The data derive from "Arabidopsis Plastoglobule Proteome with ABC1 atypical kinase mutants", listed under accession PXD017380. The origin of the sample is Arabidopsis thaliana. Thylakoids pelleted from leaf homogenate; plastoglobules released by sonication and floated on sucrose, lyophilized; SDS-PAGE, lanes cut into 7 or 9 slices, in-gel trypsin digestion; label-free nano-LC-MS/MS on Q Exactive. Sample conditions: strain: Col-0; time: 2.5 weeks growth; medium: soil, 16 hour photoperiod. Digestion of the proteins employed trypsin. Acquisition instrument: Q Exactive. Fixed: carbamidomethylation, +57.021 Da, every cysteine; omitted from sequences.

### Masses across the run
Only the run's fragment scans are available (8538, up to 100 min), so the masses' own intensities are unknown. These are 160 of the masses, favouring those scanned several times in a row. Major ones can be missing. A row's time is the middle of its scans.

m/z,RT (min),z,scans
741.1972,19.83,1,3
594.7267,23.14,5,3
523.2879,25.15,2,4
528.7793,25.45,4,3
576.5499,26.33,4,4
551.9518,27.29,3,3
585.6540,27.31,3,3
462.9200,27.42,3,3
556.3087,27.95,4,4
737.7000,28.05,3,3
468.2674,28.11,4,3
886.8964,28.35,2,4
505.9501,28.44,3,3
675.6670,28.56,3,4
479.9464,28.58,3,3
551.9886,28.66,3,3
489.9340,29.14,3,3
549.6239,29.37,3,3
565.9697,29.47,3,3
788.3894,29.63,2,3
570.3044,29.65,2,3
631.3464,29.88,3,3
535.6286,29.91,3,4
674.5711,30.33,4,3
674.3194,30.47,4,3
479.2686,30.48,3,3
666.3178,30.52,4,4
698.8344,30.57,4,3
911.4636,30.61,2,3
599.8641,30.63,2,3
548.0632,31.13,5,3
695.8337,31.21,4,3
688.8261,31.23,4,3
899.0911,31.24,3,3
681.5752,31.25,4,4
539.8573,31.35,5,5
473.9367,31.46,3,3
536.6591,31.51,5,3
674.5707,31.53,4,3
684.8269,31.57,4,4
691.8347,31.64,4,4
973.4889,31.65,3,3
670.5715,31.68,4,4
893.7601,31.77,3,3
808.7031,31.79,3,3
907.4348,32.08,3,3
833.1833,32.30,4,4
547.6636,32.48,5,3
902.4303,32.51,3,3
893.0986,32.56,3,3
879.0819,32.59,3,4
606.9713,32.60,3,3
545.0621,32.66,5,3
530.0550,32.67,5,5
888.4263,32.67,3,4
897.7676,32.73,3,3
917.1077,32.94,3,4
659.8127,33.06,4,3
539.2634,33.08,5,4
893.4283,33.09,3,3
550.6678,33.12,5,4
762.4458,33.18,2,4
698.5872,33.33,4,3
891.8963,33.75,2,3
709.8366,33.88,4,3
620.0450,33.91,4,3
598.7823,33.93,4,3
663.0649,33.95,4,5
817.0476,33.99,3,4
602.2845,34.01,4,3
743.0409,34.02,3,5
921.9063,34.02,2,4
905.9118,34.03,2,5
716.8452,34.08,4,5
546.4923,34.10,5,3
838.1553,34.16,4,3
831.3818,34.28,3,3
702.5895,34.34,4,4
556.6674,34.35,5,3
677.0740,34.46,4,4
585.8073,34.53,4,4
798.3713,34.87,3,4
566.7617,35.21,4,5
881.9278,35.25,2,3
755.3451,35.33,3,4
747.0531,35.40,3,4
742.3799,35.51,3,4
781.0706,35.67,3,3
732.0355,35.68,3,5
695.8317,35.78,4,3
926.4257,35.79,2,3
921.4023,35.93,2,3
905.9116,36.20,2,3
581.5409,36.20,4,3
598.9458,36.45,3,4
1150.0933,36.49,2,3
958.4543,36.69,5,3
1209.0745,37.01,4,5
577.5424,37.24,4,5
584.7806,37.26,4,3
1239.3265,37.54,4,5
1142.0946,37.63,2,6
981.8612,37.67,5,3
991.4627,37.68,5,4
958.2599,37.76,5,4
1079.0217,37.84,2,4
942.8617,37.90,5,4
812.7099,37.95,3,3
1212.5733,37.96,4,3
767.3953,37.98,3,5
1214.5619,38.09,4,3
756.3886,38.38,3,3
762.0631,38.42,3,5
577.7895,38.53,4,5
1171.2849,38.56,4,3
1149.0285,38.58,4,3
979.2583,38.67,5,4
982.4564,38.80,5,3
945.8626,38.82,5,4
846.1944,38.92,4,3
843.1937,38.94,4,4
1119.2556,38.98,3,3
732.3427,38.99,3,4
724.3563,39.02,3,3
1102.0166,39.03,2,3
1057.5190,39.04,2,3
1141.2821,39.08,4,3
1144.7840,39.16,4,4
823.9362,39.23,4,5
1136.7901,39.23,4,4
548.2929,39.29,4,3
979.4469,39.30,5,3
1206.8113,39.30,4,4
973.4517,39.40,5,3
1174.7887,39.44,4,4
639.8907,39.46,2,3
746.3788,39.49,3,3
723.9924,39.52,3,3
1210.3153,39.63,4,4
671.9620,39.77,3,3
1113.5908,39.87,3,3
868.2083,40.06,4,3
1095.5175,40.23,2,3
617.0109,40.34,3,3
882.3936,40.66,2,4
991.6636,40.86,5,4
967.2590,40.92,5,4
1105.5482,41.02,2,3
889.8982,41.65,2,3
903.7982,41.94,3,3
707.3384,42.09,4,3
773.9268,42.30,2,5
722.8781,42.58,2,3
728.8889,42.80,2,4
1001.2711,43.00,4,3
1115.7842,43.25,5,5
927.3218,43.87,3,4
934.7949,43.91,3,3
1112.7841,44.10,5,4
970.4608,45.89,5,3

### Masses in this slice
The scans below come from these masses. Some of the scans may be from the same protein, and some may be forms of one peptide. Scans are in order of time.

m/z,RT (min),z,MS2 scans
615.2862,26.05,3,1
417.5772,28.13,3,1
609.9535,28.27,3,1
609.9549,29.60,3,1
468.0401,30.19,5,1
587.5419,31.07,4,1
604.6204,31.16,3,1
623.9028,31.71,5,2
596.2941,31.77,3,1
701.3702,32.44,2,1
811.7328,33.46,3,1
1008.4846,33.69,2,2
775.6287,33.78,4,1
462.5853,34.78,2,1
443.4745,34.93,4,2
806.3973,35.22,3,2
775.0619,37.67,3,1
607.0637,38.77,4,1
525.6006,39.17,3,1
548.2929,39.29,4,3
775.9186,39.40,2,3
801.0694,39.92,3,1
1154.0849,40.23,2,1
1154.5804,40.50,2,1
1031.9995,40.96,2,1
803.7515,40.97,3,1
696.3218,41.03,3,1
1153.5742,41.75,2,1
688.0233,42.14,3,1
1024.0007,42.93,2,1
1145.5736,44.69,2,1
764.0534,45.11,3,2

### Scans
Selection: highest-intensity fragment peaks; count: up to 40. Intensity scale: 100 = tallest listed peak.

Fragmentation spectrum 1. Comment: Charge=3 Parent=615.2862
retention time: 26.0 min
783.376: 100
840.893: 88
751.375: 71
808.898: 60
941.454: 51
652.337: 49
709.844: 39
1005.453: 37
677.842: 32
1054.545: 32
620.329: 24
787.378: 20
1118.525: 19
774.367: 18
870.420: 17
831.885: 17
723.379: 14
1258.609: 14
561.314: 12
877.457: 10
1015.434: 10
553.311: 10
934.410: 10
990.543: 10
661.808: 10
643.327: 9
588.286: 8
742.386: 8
Sequence: YDFDGKLAM[+15.9949]SM[+15.9949]TAHPK (0.99)
Source protein: Probable carotenoid cleavage dioxygenase 4, chloroplastic (CCD4, O49675)
Ions assigned: 553.311 y5, 643.327 y12-H2O++, 677.842 y13-CH4SO++, 709.844 y13++, 723.379 y7-CH4SO, 751.375 y14-CH4SO++, 774.367 y14-H2O++, 783.376 y14++, 787.378 y7, 808.898 y15-CH4SO++, 831.885 y15-H2O++, 840.893 y15++, 870.420 y8-CH4SO, 934.410 y8, 941.454 y9-CH4SO, 1005.453 y9, 1054.545 y10-CH4SO, 1118.525 y10

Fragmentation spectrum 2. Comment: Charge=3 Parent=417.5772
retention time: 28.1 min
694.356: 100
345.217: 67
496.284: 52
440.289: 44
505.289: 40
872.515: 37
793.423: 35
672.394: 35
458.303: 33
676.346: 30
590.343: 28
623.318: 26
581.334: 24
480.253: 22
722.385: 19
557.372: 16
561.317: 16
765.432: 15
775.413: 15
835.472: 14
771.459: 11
Sequence: AGIHTVDVLTPK (0.99)
Source protein: Pyrophosphate-energized vacuolar membrane proton pump 1 (AVP1, P31414)
Ions assigned: 345.217 y3, 440.289 y4-H2O, 458.303 y4, 480.253 b5, 496.284 y9-H2O++, 505.289 y9++, 557.372 y5, 561.317 b6-H2O, 581.334 y11-H2O++, 590.343 y11++, 672.394 y6, 676.346 b7-H2O, 694.356 b7, 765.432 a8, 771.459 y7, 775.413 b8-H2O, 793.423 b8, 872.515 y8

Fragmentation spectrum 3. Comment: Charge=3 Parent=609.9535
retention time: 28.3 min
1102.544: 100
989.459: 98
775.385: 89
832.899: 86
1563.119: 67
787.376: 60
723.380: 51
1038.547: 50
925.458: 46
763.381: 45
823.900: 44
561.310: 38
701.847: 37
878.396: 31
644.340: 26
Compared with scan 1, this peptide measures about 16.00 Da lighter. Shared peaks include that scan's y7. Shifted by that mass, divided by the ion's charge: scan 1's y9 to 989.459, y10 to 1102.544, y13++ to 701.847, y14++ to 775.385, y15++ to 832.899.
Sequence: YDFDGKLAMSM[+15.9949]TAHPK (0.85); or YDFDGKLAM[+15.9949]SMTAHPK (0.05)
The doubt is over which residue is modified.
Source protein: Probable carotenoid cleavage dioxygenase 4, chloroplastic (CCD4, O49675)
Ions assigned, assuming the first: 644.340 y12++, 701.847 y13++, 723.380 y7-CH4SO, 775.385 y14++, 787.376 y7, 823.900 y15-H2O++, 832.899 y15++, 925.458 y9-CH4SO, 989.459 y9, 1038.547 y10-CH4SO, 1102.544 y10

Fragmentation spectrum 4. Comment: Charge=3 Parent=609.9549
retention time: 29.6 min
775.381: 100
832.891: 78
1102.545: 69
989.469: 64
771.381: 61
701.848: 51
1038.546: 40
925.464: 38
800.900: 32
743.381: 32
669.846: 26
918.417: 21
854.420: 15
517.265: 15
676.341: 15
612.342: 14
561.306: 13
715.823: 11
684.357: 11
Same precursor as scan 3. A modification may sit on another residue here, which would move the fragments between the two sites. Shared peaks include that scan's y9, y10, y13++, y14++ and y15++.
Sequence: YDFDGKLAM[+15.9949]SMTAHPK (0.98)
Source protein: Probable carotenoid cleavage dioxygenase 4, chloroplastic (CCD4, O49675)
Ions assigned: 669.846 y13-CH4SO++, 684.357 y6, 701.848 y13++, 743.381 y14-CH4SO++, 771.381 y7, 775.381 y14++, 800.900 y15-CH4SO++, 832.891 y15++, 854.420 y8-CH4SO, 918.417 y8, 925.464 y9-CH4SO, 989.469 y9, 1038.546 y10-CH4SO, 1102.545 y10

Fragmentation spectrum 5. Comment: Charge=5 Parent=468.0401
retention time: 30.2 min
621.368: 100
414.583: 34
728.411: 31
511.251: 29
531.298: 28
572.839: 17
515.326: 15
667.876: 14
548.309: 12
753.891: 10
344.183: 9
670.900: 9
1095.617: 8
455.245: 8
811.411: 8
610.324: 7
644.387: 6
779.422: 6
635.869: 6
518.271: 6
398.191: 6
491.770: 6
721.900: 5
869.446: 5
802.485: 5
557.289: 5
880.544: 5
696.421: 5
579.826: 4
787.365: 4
Sequence: GPYHLFDGDGM[+15.9949]LHAIKIHNGK (0.90)
Source protein: Probable carotenoid cleavage dioxygenase 4, chloroplastic (CCD4, O49675)
Ions assigned: 455.245 y4, 667.876 y12++, 696.421 y6, 721.900 y14-CH4SO++, 753.891 y14++, 811.411 y15++, 880.544 y8

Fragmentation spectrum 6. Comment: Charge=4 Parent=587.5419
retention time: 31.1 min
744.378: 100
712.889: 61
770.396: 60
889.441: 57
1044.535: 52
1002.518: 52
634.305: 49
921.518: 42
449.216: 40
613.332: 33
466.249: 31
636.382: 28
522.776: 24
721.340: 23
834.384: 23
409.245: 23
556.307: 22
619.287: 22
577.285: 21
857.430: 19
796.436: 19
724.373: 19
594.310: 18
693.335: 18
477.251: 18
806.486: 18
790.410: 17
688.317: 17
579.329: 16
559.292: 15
Sequence: RYEQGSSDGGNKFDGLNLYVK (0.90)
Source protein: Polyadenylate-binding protein 4 (PAB4, O22173)
Ions assigned: 409.245 y3, 449.216 b3, 577.285 b4, 634.305 b5, 636.382 y5, 693.335 a6, 712.889 y13++, 721.340 b6, 770.396 y14++, 806.486 y7, 857.430 y16++, 921.518 y8

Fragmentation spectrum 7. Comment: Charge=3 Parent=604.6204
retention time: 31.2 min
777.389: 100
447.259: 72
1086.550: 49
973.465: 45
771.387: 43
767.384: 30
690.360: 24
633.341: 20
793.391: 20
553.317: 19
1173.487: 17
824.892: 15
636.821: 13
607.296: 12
Against scan 3, this peptide measures about 16.00 Da lighter. Moved by the same mass, divided by the ion's charge: scan 3's y7 to 771.387, y9 to 973.465, y10 to 1086.550, y14++ to 767.384, y15++ to 824.892.
Sequence: YDFDGKLAMSMTAHPK (0.90)
Source protein: Probable carotenoid cleavage dioxygenase 4, chloroplastic (CCD4, O49675)
Ions assigned: 553.317 y5, 767.384 y14++, 771.387 y7, 824.892 y15++, 973.465 y9, 1086.550 y10

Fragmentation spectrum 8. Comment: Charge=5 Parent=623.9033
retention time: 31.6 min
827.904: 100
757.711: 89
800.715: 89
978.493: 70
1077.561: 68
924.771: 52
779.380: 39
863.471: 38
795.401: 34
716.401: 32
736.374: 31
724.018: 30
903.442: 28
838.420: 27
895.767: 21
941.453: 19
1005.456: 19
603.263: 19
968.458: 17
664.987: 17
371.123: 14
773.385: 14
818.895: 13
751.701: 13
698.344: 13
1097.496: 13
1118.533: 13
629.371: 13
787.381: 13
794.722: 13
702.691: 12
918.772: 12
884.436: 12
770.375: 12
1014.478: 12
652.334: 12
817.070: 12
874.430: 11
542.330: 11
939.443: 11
Sequence: LTESGDIETIGRYDFDGKLAM[+31.9898]SMTAHPK (0.25); or LTESGDIETIGRYDFDGKLAMSM[+31.9898]TAHPK (0.15); or other (0.60)
The doubt is over which residue is modified.
Source protein: Probable carotenoid cleavage dioxygenase 4, chloroplastic (CCD4, O49675), if the peptide is right
Ions assigned, assuming the first: 603.263 b6, 652.334 y12++, 698.344 b7-H2O, 724.018 y19+++, 757.711 y20+++, 800.715 y21+++, 838.420 y22+++, 895.767 y24+++, 924.771 y25+++, 1005.456 y9, 1118.533 y10

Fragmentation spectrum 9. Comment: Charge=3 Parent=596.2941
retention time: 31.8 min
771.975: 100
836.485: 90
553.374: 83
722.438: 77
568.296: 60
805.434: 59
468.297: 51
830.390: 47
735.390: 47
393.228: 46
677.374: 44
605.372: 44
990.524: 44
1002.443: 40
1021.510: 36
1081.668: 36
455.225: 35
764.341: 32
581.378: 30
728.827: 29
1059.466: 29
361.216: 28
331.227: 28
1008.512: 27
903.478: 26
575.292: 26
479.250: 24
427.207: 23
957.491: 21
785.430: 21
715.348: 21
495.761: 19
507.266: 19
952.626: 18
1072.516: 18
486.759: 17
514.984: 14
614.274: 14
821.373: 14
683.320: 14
Sequence: GPYHLFDGDGM[+15.9949]LHAIK (0.99)
Source protein: Probable carotenoid cleavage dioxygenase 4, chloroplastic (CCD4, O49675)
Ions assigned: 393.228 y7++, 468.297 y4, 479.250 y9++, 568.296 b5, 581.378 y5, 728.827 b13++, 764.341 b14++, 785.430 y7, 830.390 b7, 957.491 y9, 1002.443 b9, 1059.466 b10, 1072.516 y10

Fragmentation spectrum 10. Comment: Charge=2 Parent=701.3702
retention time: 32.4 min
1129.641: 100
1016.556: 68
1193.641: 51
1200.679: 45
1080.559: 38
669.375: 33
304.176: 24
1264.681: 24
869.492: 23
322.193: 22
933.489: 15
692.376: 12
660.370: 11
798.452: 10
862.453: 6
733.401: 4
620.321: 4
Sequence: HAIFAEIQLGM[+15.9949]R (0.99)
Source protein: Probable carotenoid cleavage dioxygenase 4, chloroplastic (CCD4, O49675)
Ions assigned: 304.176 b3-H2O, 322.193 b3, 620.321 y5, 669.375 precursor-CH4SO++, 692.376 precursor-H2O++, 733.401 y6, 798.452 y7-CH4SO, 862.453 y7, 869.492 y8-CH4SO, 933.489 y8, 1016.556 y9-CH4SO, 1080.559 y9, 1129.641 y10-CH4SO, 1193.641 y10, 1200.679 y11-CH4SO, 1264.681 y11

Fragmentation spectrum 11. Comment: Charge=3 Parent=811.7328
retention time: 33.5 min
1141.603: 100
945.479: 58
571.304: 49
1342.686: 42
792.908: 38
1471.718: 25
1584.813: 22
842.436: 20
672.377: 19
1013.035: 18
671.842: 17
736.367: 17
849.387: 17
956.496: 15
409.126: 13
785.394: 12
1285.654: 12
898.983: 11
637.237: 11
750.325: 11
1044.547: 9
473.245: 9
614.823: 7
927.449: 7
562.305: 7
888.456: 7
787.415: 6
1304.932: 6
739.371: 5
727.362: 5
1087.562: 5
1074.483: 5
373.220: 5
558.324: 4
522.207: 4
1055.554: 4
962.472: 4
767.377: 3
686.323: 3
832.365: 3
Sequence: M[+15.9949]NM[+15.9949]LDLVLEGGSPVGTDNGKTPR (0.99)
Source protein: Probable carotenoid cleavage dioxygenase 4, chloroplastic (CCD4, O49675)
Ions assigned: 373.220 y3, 409.126 b3, 473.245 y9++, 522.207 b4, 562.305 y11-H2O++, 571.304 y11++, 614.823 y12++, 637.237 b5, 671.842 y14++, 672.377 y6, 686.323 b6-CH4SO, 727.362 y15-H2O++, 736.367 y15++, 750.325 b6, 785.394 b7-CH4SO, 787.415 y7, 792.908 y16++, 832.365 b7-NH3, 842.436 y17++, 849.387 b7, 888.456 y8, 898.983 y18++, 945.479 y9, 956.496 y19++, 962.472 b8, 1013.035 y20++, 1044.547 y10, 1074.483 b9-NH3, 1141.603 y11, 1285.654 y13, 1342.686 y14, 1471.718 y15, 1584.813 y16

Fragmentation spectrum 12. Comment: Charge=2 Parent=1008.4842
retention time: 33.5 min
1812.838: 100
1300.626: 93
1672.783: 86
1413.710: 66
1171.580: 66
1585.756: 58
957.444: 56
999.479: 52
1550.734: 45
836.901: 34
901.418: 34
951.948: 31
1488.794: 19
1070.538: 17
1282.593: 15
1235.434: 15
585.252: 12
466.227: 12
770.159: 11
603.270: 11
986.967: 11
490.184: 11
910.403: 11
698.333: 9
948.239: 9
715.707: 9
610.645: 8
Sequence: LTESGDIETIGRYDFDGK (0.99)
Source protein: Probable carotenoid cleavage dioxygenase 4, chloroplastic (CCD4, O49675)
Ions assigned: 466.227 y4, 585.252 b6-H2O, 603.270 b6, 698.333 b7-H2O, 836.901 y15++, 901.418 y16++, 951.948 y17++, 957.444 y8, 999.479 precursor-H2O++, 1070.538 y9, 1171.580 y10, 1282.593 y11-H2O, 1300.626 y11, 1413.710 y12, 1550.734 b14, 1585.756 y14, 1672.783 y15, 1812.838 b16

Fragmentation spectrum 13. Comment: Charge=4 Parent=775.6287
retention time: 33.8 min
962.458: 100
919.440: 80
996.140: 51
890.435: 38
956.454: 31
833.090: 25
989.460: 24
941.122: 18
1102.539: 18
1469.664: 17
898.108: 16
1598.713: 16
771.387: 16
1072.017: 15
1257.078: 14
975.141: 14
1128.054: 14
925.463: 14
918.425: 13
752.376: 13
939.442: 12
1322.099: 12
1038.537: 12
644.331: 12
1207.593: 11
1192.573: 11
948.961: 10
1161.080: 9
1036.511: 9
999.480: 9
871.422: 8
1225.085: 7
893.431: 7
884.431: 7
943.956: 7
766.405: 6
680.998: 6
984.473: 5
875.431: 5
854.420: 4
Against scan 4, the neutral mass is about 1271.64 Da heavier. Recurring here: scan 4's y7, y8, y9 and y10.
Sequence: LTESGDIETIGRYDFDGKLAM[+15.9949]SMTAHPK (0.85); or LTESGDIETIGRYDFDGKLAMSM[+15.9949]TAHPK (0.15)
The doubt is over which residue is modified.
Source protein: Probable carotenoid cleavage dioxygenase 4, chloroplastic (CCD4, O49675)
Ions assigned, assuming the first: 644.331 y12++, 680.998 y18+++, 752.376 y20+++, 771.387 y7, 833.090 y22+++, 854.420 y8-CH4SO, 871.422 y23+++, 890.435 y24+++, 918.425 y8, 919.440 y25+++, 925.463 y9-CH4SO, 962.458 y26+++, 989.460 y9, 996.140 y27+++, 999.480 b18++, 1102.539 y10, 1128.054 y20++, 1192.573 y21++

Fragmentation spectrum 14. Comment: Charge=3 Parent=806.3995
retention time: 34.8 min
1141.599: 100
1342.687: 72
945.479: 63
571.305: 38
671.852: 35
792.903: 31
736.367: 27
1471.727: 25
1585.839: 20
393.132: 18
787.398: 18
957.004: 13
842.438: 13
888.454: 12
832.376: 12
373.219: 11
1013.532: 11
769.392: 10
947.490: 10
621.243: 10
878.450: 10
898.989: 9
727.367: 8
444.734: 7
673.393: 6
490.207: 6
Relative to scan 11, this peptide measures about 16.00 Da lighter. The peaks in common include scan 11's y11++, y14, y14++, y15, y15++, y16++, y17++ and y18++. Shifted by that mass: scan 11's b3 to 393.132, b5 to 621.243.
Sequence: MNM[+15.9949]LDLVLEGGSPVGTDNGKTPR (0.75); or M[+15.9949]NMLDLVLEGGSPVGTDNGKTPR (0.25)
The doubt is over which residue is modified.
Source protein: Probable carotenoid cleavage dioxygenase 4, chloroplastic (CCD4, O49675)
Ions assigned, assuming the first: 373.219 y3, 393.132 b3, 444.734 y8++, 571.305 y11++, 621.243 b5, 671.852 y14++, 727.367 y15-H2O++, 736.367 y15++, 769.392 y7-H2O, 787.398 y7, 792.903 y16++, 842.438 y17++, 888.454 y8, 898.989 y18++, 945.479 y9, 947.490 y19-H2O++, 1141.599 y11, 1342.687 y14, 1471.727 y15

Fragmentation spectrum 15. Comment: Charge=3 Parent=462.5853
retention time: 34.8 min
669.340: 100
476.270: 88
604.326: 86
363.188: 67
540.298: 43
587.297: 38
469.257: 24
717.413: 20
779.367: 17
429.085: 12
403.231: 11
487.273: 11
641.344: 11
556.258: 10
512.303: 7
Sequence: HAIFAEIQLGMR (0.99)
Source protein: Probable carotenoid cleavage dioxygenase 4, chloroplastic (CCD4, O49675)
Ions assigned: 363.188 y3, 469.257 b4, 476.270 y4, 512.303 a5, 540.298 b5, 587.297 y5-NH3, 604.326 y5, 641.344 a6, 669.340 b6, 717.413 y6

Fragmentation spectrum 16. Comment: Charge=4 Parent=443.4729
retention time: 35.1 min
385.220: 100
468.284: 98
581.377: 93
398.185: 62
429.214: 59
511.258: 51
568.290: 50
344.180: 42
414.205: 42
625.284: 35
Against scan 9, the neutral mass is about 16.00 Da lighter. Shared peaks include that scan's b5 and y5. Moved by the same mass, divided by the ion's charge: scan 9's y7++ to 385.220.
Sequence: GPYHLFDGDGMLHAIK (0.90)
Source protein: Probable carotenoid cleavage dioxygenase 4, chloroplastic (CCD4, O49675)
Ions assigned: 385.220 y7++, 398.185 PYH internal, 429.214 y15++++, 468.284 y4, 568.290 b5, 581.377 y5

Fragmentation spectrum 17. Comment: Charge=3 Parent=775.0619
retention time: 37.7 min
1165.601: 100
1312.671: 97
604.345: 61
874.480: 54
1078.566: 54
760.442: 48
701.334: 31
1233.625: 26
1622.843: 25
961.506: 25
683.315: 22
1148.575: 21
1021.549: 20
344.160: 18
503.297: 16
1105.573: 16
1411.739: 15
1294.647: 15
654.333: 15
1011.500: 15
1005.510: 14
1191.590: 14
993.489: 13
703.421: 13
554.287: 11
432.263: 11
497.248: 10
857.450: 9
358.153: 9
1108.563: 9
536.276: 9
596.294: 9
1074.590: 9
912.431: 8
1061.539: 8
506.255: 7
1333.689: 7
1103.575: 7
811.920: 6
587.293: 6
Sequence: QTGAPVM[+15.9949]PNVFSGFNGVTASVAR (0.99)
Source protein: Probable carotenoid cleavage dioxygenase 4, chloroplastic (CCD4, O49675)
Ions assigned: 432.263 y4, 503.297 y5, 604.345 y6, 654.333 PVM[+15.9949]PNV internal, 683.315 b7-H2O, 701.334 b7, 703.421 y7, 760.442 y8, 811.920 y16++, 857.450 y9-NH3, 874.480 y9, 912.431 b9, 993.489 b10-H2O, 1011.500 b10, 1021.549 y10, 1061.539 y11-NH3, 1078.566 y11, 1148.575 y12-NH3, 1165.601 y12, 1294.647 y13-H2O, 1312.671 y13, 1411.739 y14, 1622.843 y16

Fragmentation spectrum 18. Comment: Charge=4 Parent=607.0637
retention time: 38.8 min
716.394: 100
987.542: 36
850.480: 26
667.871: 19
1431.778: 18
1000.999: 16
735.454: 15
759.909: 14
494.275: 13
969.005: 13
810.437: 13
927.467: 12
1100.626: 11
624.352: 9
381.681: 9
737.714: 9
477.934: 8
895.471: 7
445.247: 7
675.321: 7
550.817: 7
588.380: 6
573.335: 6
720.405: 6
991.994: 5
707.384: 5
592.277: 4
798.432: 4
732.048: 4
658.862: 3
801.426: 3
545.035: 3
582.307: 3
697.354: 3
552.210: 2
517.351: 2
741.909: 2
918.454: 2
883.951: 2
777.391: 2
Sequence: DVPIFSM[+15.9949]TSPSFLHDFAITKR (0.99)
Source protein: Probable carotenoid cleavage dioxygenase 4, chloroplastic (CCD4, O49675)
Ions assigned: 445.247 PIFS internal, 477.934 y12+++, 494.275 y8++, 517.351 y4, 550.817 y9++, 582.307 PSFLH internal, 588.380 y5, 624.352 y10++, 658.862 y11-H2O++, 667.871 y11++, 707.384 y12-H2O++, 716.394 y12++, 735.454 y6, 737.714 y19+++, 759.909 y13++, 801.426 y14-H2O++, 810.437 y14++, 850.480 y7, 883.951 y15++, 895.471 y16-CH4SO++, 918.454 y16-H2O++, 927.467 y16++, 969.005 y17-CH4SO++, 987.542 y8, 991.994 y17-H2O++, 1000.999 y17++, 1100.626 y9, 1431.778 y12

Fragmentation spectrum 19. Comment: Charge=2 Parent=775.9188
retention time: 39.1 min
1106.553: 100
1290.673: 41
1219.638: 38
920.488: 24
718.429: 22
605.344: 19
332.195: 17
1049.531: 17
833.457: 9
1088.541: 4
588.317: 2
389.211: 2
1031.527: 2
Sequence: LFALGESDLPYAVR (0.99)
Source protein: Probable carotenoid cleavage dioxygenase 4, chloroplastic (CCD4, O49675)
Ions assigned: 332.195 b3, 588.317 y5-NH3, 605.344 y5, 718.429 y6, 833.457 y7, 920.488 y8, 1031.527 y9-H2O, 1049.531 y9, 1088.541 y10-H2O, 1106.553 y10, 1219.638 y11, 1290.673 y12

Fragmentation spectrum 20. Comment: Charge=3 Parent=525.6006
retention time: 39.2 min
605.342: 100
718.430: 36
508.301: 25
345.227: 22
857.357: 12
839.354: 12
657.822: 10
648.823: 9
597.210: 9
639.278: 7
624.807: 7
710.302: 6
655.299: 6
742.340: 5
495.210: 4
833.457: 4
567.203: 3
Sequence: LFALGESDLPYAVR with an aluminium ion in place of three protons (+23.958 Da); the site is not settled (0.40); or other (0.60)
Source protein: Probable carotenoid cleavage dioxygenase 4, chloroplastic (CCD4, O49675), if the peptide is right
Ions assigned: 345.227 y3, 605.342 y5, 648.823 y12-H2O++, 657.822 y12++, 718.430 y6, 742.340 b7, 833.457 y7, 839.354 b8-H2O

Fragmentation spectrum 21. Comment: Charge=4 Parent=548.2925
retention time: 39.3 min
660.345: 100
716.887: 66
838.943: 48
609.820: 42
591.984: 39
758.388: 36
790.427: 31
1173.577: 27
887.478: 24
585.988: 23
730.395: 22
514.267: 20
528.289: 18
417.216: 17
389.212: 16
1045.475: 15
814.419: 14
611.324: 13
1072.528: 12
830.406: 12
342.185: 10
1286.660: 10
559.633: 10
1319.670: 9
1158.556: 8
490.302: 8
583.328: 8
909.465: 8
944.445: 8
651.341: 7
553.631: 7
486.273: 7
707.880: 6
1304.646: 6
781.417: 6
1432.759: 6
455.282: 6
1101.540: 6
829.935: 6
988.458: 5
Sequence: YGPVPPFLTYFRFDSAGKK (0.90)
Source protein: Probable carotenoid cleavage dioxygenase 4, chloroplastic (CCD4, O49675)
Ions assigned: 342.185 PPF internal, 417.216 b4, 486.273 a5, 490.302 y5, 514.267 b5, 528.289 y9++, 559.633 y14+++, 583.328 a6, 591.984 y15+++, 609.820 y10++, 611.324 b6, 651.341 y11-H2O++, 660.345 y11++, 707.880 y12-H2O++, 716.887 y12++, 730.395 a7, 758.388 b7, 781.417 y13-H2O++, 790.427 y13++, 829.935 y14-H2O++, 838.943 y14++, 887.478 y15++, 1319.670 y11, 1432.759 y12

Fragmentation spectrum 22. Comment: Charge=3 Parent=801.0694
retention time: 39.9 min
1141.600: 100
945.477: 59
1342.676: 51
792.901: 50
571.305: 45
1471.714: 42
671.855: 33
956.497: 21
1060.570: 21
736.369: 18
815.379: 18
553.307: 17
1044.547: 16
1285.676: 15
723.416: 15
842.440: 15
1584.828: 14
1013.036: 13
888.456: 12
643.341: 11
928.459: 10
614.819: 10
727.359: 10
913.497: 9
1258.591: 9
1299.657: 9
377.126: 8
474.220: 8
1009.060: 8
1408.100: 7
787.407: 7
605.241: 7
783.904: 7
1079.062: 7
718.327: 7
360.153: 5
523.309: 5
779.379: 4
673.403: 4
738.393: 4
Compared with scan 11, the neutral mass is about 31.99 Da lighter. The peaks in common include that scan's y12++, y14, y15, y15++, y16++, y17++, y19++ and y20++. Moved by the same mass: that scan's b5 to 605.241, b6 to 718.327.
Sequence: MNMLDLVLEGGSPVGTDNGKTPR (0.99)
Source protein: Probable carotenoid cleavage dioxygenase 4, chloroplastic (CCD4, O49675)
Ions assigned: 571.305 y11++, 605.241 b5, 614.819 y12++, 718.327 b6, 727.359 y15-H2O++, 736.369 y15++, 783.904 y16-H2O++, 787.407 y7, 792.901 y16++, 842.440 y17++, 888.456 y8, 928.459 y9-NH3, 945.477 y9, 956.497 y19++, 1013.036 y20++, 1044.547 y10, 1141.600 y11, 1342.676 y14, 1471.714 y15

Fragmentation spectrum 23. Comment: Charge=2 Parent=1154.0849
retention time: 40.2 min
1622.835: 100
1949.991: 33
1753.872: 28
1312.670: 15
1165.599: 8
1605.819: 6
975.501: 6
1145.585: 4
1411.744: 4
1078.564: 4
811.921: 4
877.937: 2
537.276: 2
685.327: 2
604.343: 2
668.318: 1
Compared with scan 17, this peptide measures about 16.01 Da lighter. Shared peaks include scan 17's y6, y11, y12, y13, y14, y16 and y16++.
Sequence: QTGAPVMPNVFSGFNGVTASVAR (0.90)
Source protein: Probable carotenoid cleavage dioxygenase 4, chloroplastic (CCD4, O49675)
Ions assigned: 604.343 y6, 811.921 y16++, 975.501 y19++, 1078.564 y11, 1165.599 y12, 1312.670 y13, 1411.744 y14, 1605.819 y16-NH3, 1622.835 y16, 1753.872 y17, 1949.991 y19

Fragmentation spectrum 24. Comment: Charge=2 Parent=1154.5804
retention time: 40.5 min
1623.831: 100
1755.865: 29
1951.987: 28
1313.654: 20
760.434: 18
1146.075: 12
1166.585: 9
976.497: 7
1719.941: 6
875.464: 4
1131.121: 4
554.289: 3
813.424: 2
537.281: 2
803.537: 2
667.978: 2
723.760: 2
Relative to scan 23, the neutral mass is about 0.99 Da heavier. Moved by the same mass: scan 23's y12 to 1166.585, y13 to 1313.654, y16 to 1623.831.
Sequence: QTGAPVMPNVFSGFN[+0.9840]GVTASVAR (0.90)
Source protein: Probable carotenoid cleavage dioxygenase 4, chloroplastic (CCD4, O49675)
Ions assigned: 554.289 b6, 760.434 y8, 875.464 y9, 1146.075 precursor-NH3++, 1166.585 y12, 1313.654 y13, 1623.831 y16

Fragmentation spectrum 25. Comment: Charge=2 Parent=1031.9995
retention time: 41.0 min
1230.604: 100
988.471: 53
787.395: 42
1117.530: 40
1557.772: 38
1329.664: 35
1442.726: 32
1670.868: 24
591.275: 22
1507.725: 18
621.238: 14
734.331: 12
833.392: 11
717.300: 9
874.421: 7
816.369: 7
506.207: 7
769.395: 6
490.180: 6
Sequence: MNM[+15.9949]LDLVLEGGSPVGTDNGK (0.55); or M[+15.9949]NMLDLVLEGGSPVGTDNGK (0.45)
The doubt is over which residue is modified.
Source protein: Probable carotenoid cleavage dioxygenase 4, chloroplastic (CCD4, O49675)
Ions assigned, assuming the first: 506.207 b4, 591.275 y6, 621.238 b5, 717.300 b6-NH3, 734.331 b6, 769.395 y8-H2O, 787.395 y8, 816.369 b7-NH3, 833.392 b7, 874.421 y9, 988.471 y11, 1117.530 y12, 1230.604 y13, 1329.664 y14, 1442.726 y15, 1557.772 y16, 1670.868 y17

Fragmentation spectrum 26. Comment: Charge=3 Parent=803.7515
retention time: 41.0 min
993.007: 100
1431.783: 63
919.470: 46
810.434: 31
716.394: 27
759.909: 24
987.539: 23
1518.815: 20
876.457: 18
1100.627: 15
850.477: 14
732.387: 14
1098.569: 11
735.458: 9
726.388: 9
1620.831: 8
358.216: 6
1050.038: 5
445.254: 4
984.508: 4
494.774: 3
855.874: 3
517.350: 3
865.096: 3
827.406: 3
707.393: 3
Relative to scan 18, this peptide measures about 15.99 Da lighter. The peaks in common include scan 18's y6, y7, y8, y9, y12, y12++, y13++ and y14++. Moved by the same mass, divided by the ion's charge: that scan's y16++ to 919.470, y17++ to 993.007, y19+++ to 732.387.
Sequence: DVPIFSMTSPSFLHDFAITKR (0.99)
Source protein: Probable carotenoid cleavage dioxygenase 4, chloroplastic (CCD4, O49675)
Ions assigned: 358.216 PIF internal, 517.350 y4, 707.393 y12-H2O++, 716.394 y12++, 732.387 y19+++, 735.458 y6, 759.909 y13++, 810.434 y14++, 850.477 y7, 919.470 y16++, 987.539 y8, 993.007 y17++, 1100.627 y9, 1431.783 y12, 1518.815 y13

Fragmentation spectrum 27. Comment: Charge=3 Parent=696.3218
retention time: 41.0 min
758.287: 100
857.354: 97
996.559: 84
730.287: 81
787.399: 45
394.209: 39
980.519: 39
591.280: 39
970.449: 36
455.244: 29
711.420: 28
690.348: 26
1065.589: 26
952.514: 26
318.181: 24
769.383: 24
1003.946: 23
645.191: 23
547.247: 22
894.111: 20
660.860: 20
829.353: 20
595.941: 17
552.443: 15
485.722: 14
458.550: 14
Sequence: MNM[+15.9949]LDLVLEGGSPVGTDNGK plus an aluminium ion in place of three protons (+23.958 Da), site not determined (0.20); or M[+15.9949]NMLDLVLEGGSPVGTDNGK and an aluminium ion in place of three protons (+23.958 Da), position not fixed by the fragments (0.15); or other (0.65)
The doubt is over which residue is modified.
Source protein: Probable carotenoid cleavage dioxygenase 4, chloroplastic (CCD4, O49675), if the peptide is right
Ions assigned, assuming the first: 318.181 y3, 394.209 y8++, 591.280 y6, 690.348 y7, 730.287 a6, 758.287 b6, 769.383 y8-H2O, 787.399 y8, 857.354 b7, 970.449 b8

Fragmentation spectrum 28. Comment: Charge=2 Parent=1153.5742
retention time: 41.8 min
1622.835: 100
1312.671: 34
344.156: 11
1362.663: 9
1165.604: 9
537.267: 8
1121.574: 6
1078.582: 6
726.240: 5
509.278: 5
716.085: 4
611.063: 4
Relative to scan 17, the neutral mass is about 17.03 Da lighter. The peaks in common include that scan's y12, y13 and y16.
Sequence: [-17.0265]-QTGAPVM[+15.9949]PNVFSGFNGVTASVAR (0.60); or other (0.40)
Source protein: Probable carotenoid cleavage dioxygenase 4, chloroplastic (CCD4, O49675), if the peptide is right
Ions assigned: 509.278 a6, 537.267 b6, 1121.574 precursor-CH4SO++, 1165.604 y12, 1312.671 y13, 1622.835 y16

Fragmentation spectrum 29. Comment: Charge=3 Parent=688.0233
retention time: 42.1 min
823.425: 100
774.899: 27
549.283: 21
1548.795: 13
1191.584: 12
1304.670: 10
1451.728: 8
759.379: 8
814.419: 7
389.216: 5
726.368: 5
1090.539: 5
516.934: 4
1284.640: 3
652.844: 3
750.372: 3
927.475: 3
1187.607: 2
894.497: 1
Relative to scan 21, the neutral mass is about 128.09 Da lighter. Shifted by that mass, divided by the ion's charge: scan 21's y11 to 1191.584 (y10 here), y12 to 1304.670 (y11 here), y12++ to 652.844 (y11++ here), y13++ to 726.368 (y12++ here), y14++ to 774.899 (y13++ here).
Sequence: YGPVPPFLTYFRFDSAGK (0.90)
Source protein: Probable carotenoid cleavage dioxygenase 4, chloroplastic (CCD4, O49675)
Ions assigned: 652.844 y11++, 726.368 y12++, 774.899 y13++, 814.419 y14-H2O++, 823.425 y14++, 927.475 y8, 1090.539 y9, 1191.584 y10, 1304.670 y11, 1451.728 y12, 1548.795 y13

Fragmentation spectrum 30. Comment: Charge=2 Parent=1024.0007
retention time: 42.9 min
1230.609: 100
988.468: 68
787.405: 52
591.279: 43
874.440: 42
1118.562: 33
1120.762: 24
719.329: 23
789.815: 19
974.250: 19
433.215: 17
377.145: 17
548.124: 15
Relative to scan 22, this peptide measures about 354.20 Da lighter. Moved by the same mass: scan 22's y7 to 433.215 (y4 here), y9 to 591.279 (y6 here), y11 to 787.405 (y8 here), y14 to 988.468 (y11 here).
Sequence: MNMLDLVLEGGSPVGTDNGK (0.90)
Source protein: Probable carotenoid cleavage dioxygenase 4, chloroplastic (CCD4, O49675)
Ions assigned: 433.215 y4, 591.279 y6, 787.405 y8, 874.440 y9, 988.468 y11, 1230.609 y13

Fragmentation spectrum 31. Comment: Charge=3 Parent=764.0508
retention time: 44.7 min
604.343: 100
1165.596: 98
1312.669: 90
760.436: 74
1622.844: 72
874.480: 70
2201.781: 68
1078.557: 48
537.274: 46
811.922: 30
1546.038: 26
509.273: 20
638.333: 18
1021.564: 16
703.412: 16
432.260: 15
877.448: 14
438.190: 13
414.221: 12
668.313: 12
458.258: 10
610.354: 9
Relative to scan 23, this peptide measures about 17.02 Da lighter. Recurring here: scan 23's y6, y11, y12, y13, y16 and y16++.
Sequence: [-17.0265]-QTGAPVMPNVFSGFNGVTASVAR (0.99)
Source protein: Probable carotenoid cleavage dioxygenase 4, chloroplastic (CCD4, O49675)
Ions assigned: 432.260 y4, 509.273 a6, 537.274 b6, 604.343 y6, 638.333 PVMPNV internal, 668.313 b7, 703.412 y7, 760.436 y8, 811.922 y16++, 874.480 y9, 877.448 y17++, 1021.564 y10, 1078.557 y11, 1165.596 y12, 1312.669 y13, 1622.844 y16

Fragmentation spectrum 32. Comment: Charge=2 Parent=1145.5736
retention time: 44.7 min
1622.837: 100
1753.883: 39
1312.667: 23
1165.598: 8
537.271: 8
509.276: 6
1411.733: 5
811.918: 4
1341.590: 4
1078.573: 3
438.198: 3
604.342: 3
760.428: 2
The same neutral mass as scan 31, in a different charge state and at about the same time. Recurring here: scan 31's b6, y6, y8, y11, y12, y13, y16 and y16++.
Sequence: [-17.0265]-QTGAPVMPNVFSGFNGVTASVAR (0.90)
Source protein: Probable carotenoid cleavage dioxygenase 4, chloroplastic (CCD4, O49675)
Ions assigned: 438.198 b5, 509.276 a6, 537.271 b6, 604.342 y6, 760.428 y8, 811.918 y16++, 1078.573 y11, 1165.598 y12, 1312.667 y13, 1411.733 y14, 1622.837 y16, 1753.883 y17

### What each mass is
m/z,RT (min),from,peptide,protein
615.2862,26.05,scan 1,YDFDGKLAM[+15.9949]SM[+15.9949]TAHPK,CCD4
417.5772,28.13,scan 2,AGIHTVDVLTPK,AVP1
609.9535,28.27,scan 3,YDFDGKLAMSM[+15.9949]TAHPK (site uncertain),CCD4
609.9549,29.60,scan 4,YDFDGKLAM[+15.9949]SMTAHPK,CCD4
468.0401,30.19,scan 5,GPYHLFDGDGM[+15.9949]LHAIKIHNGK,CCD4
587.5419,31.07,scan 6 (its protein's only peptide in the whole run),RYEQGSSDGGNKFDGLNLYVK,PAB4 (rests on one peptide)
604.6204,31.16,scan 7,YDFDGKLAMSMTAHPK,CCD4
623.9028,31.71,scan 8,LTESGDIETIGRYDFDGKLAM[+31.9898]SMTAHPK (only a guess),"CCD4, if the peptide is right"
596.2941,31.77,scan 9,GPYHLFDGDGM[+15.9949]LHAIK,CCD4
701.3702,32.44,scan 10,HAIFAEIQLGM[+15.9949]R,CCD4
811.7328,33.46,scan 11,M[+15.9949]NM[+15.9949]LDLVLEGGSPVGTDNGKTPR,CCD4
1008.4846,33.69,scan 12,LTESGDIETIGRYDFDGK,CCD4
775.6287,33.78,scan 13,LTESGDIETIGRYDFDGKLAM[+15.9949]SMTAHPK (site uncertain),CCD4
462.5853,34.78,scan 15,HAIFAEIQLGMR,CCD4
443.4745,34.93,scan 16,GPYHLFDGDGMLHAIK,CCD4
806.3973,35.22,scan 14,MNM[+15.9949]LDLVLEGGSPVGTDNGKTPR (site uncertain),CCD4
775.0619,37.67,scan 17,QTGAPVM[+15.9949]PNVFSGFNGVTASVAR,CCD4
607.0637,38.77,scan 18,DVPIFSM[+15.9949]TSPSFLHDFAITKR,CCD4
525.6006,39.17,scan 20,"LFALGESDLPYAVR, carrying an aluminium ion in place of three protons (+23.958 Da) at an undetermined site (only a guess)","CCD4, if the peptide is right"
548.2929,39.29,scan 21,YGPVPPFLTYFRFDSAGKK,CCD4
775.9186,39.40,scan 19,LFALGESDLPYAVR,CCD4
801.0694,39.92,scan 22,MNMLDLVLEGGSPVGTDNGKTPR,CCD4
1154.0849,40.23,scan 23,QTGAPVMPNVFSGFNGVTASVAR,CCD4
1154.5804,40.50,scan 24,QTGAPVMPNVFSGFN[+0.9840]GVTASVAR,CCD4
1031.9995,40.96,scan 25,MNM[+15.9949]LDLVLEGGSPVGTDNGK (site uncertain),CCD4
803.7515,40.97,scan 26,DVPIFSMTSPSFLHDFAITKR,CCD4
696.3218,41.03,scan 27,"MNM[+15.9949]LDLVLEGGSPVGTDNGK plus an aluminium ion in place of three protons (+23.958 Da), site not determined (only a guess)","CCD4, if the peptide is right"
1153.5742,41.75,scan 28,[-17.0265]-QTGAPVM[+15.9949]PNVFSGFNGVTASVAR (uncertain),"CCD4, if the peptide is right"
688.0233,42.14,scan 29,YGPVPPFLTYFRFDSAGK,CCD4
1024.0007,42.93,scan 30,MNMLDLVLEGGSPVGTDNGK,CCD4
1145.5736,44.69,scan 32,[-17.0265]-QTGAPVMPNVFSGFNGVTASVAR,CCD4
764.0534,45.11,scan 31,[-17.0265]-QTGAPVMPNVFSGFNGVTASVAR,CCD4

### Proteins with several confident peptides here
- Scans 1, 3, 4, 5, 7, 9, 10, 11, 12, 13, 14, 15, 16, 17, 18, 19, 21, 22, 23, 24, 25, 26, 29, 30, 31 and 32: 13 peptides of Probable carotenoid cleavage dioxygenase 4, chloroplastic (CCD4, O49675). These scans cover residues 155-175, 193-215, 248-289, 302-320 and 323-378 of its 595 residues. Scans 8, 20, 27 and 28 may belong here too.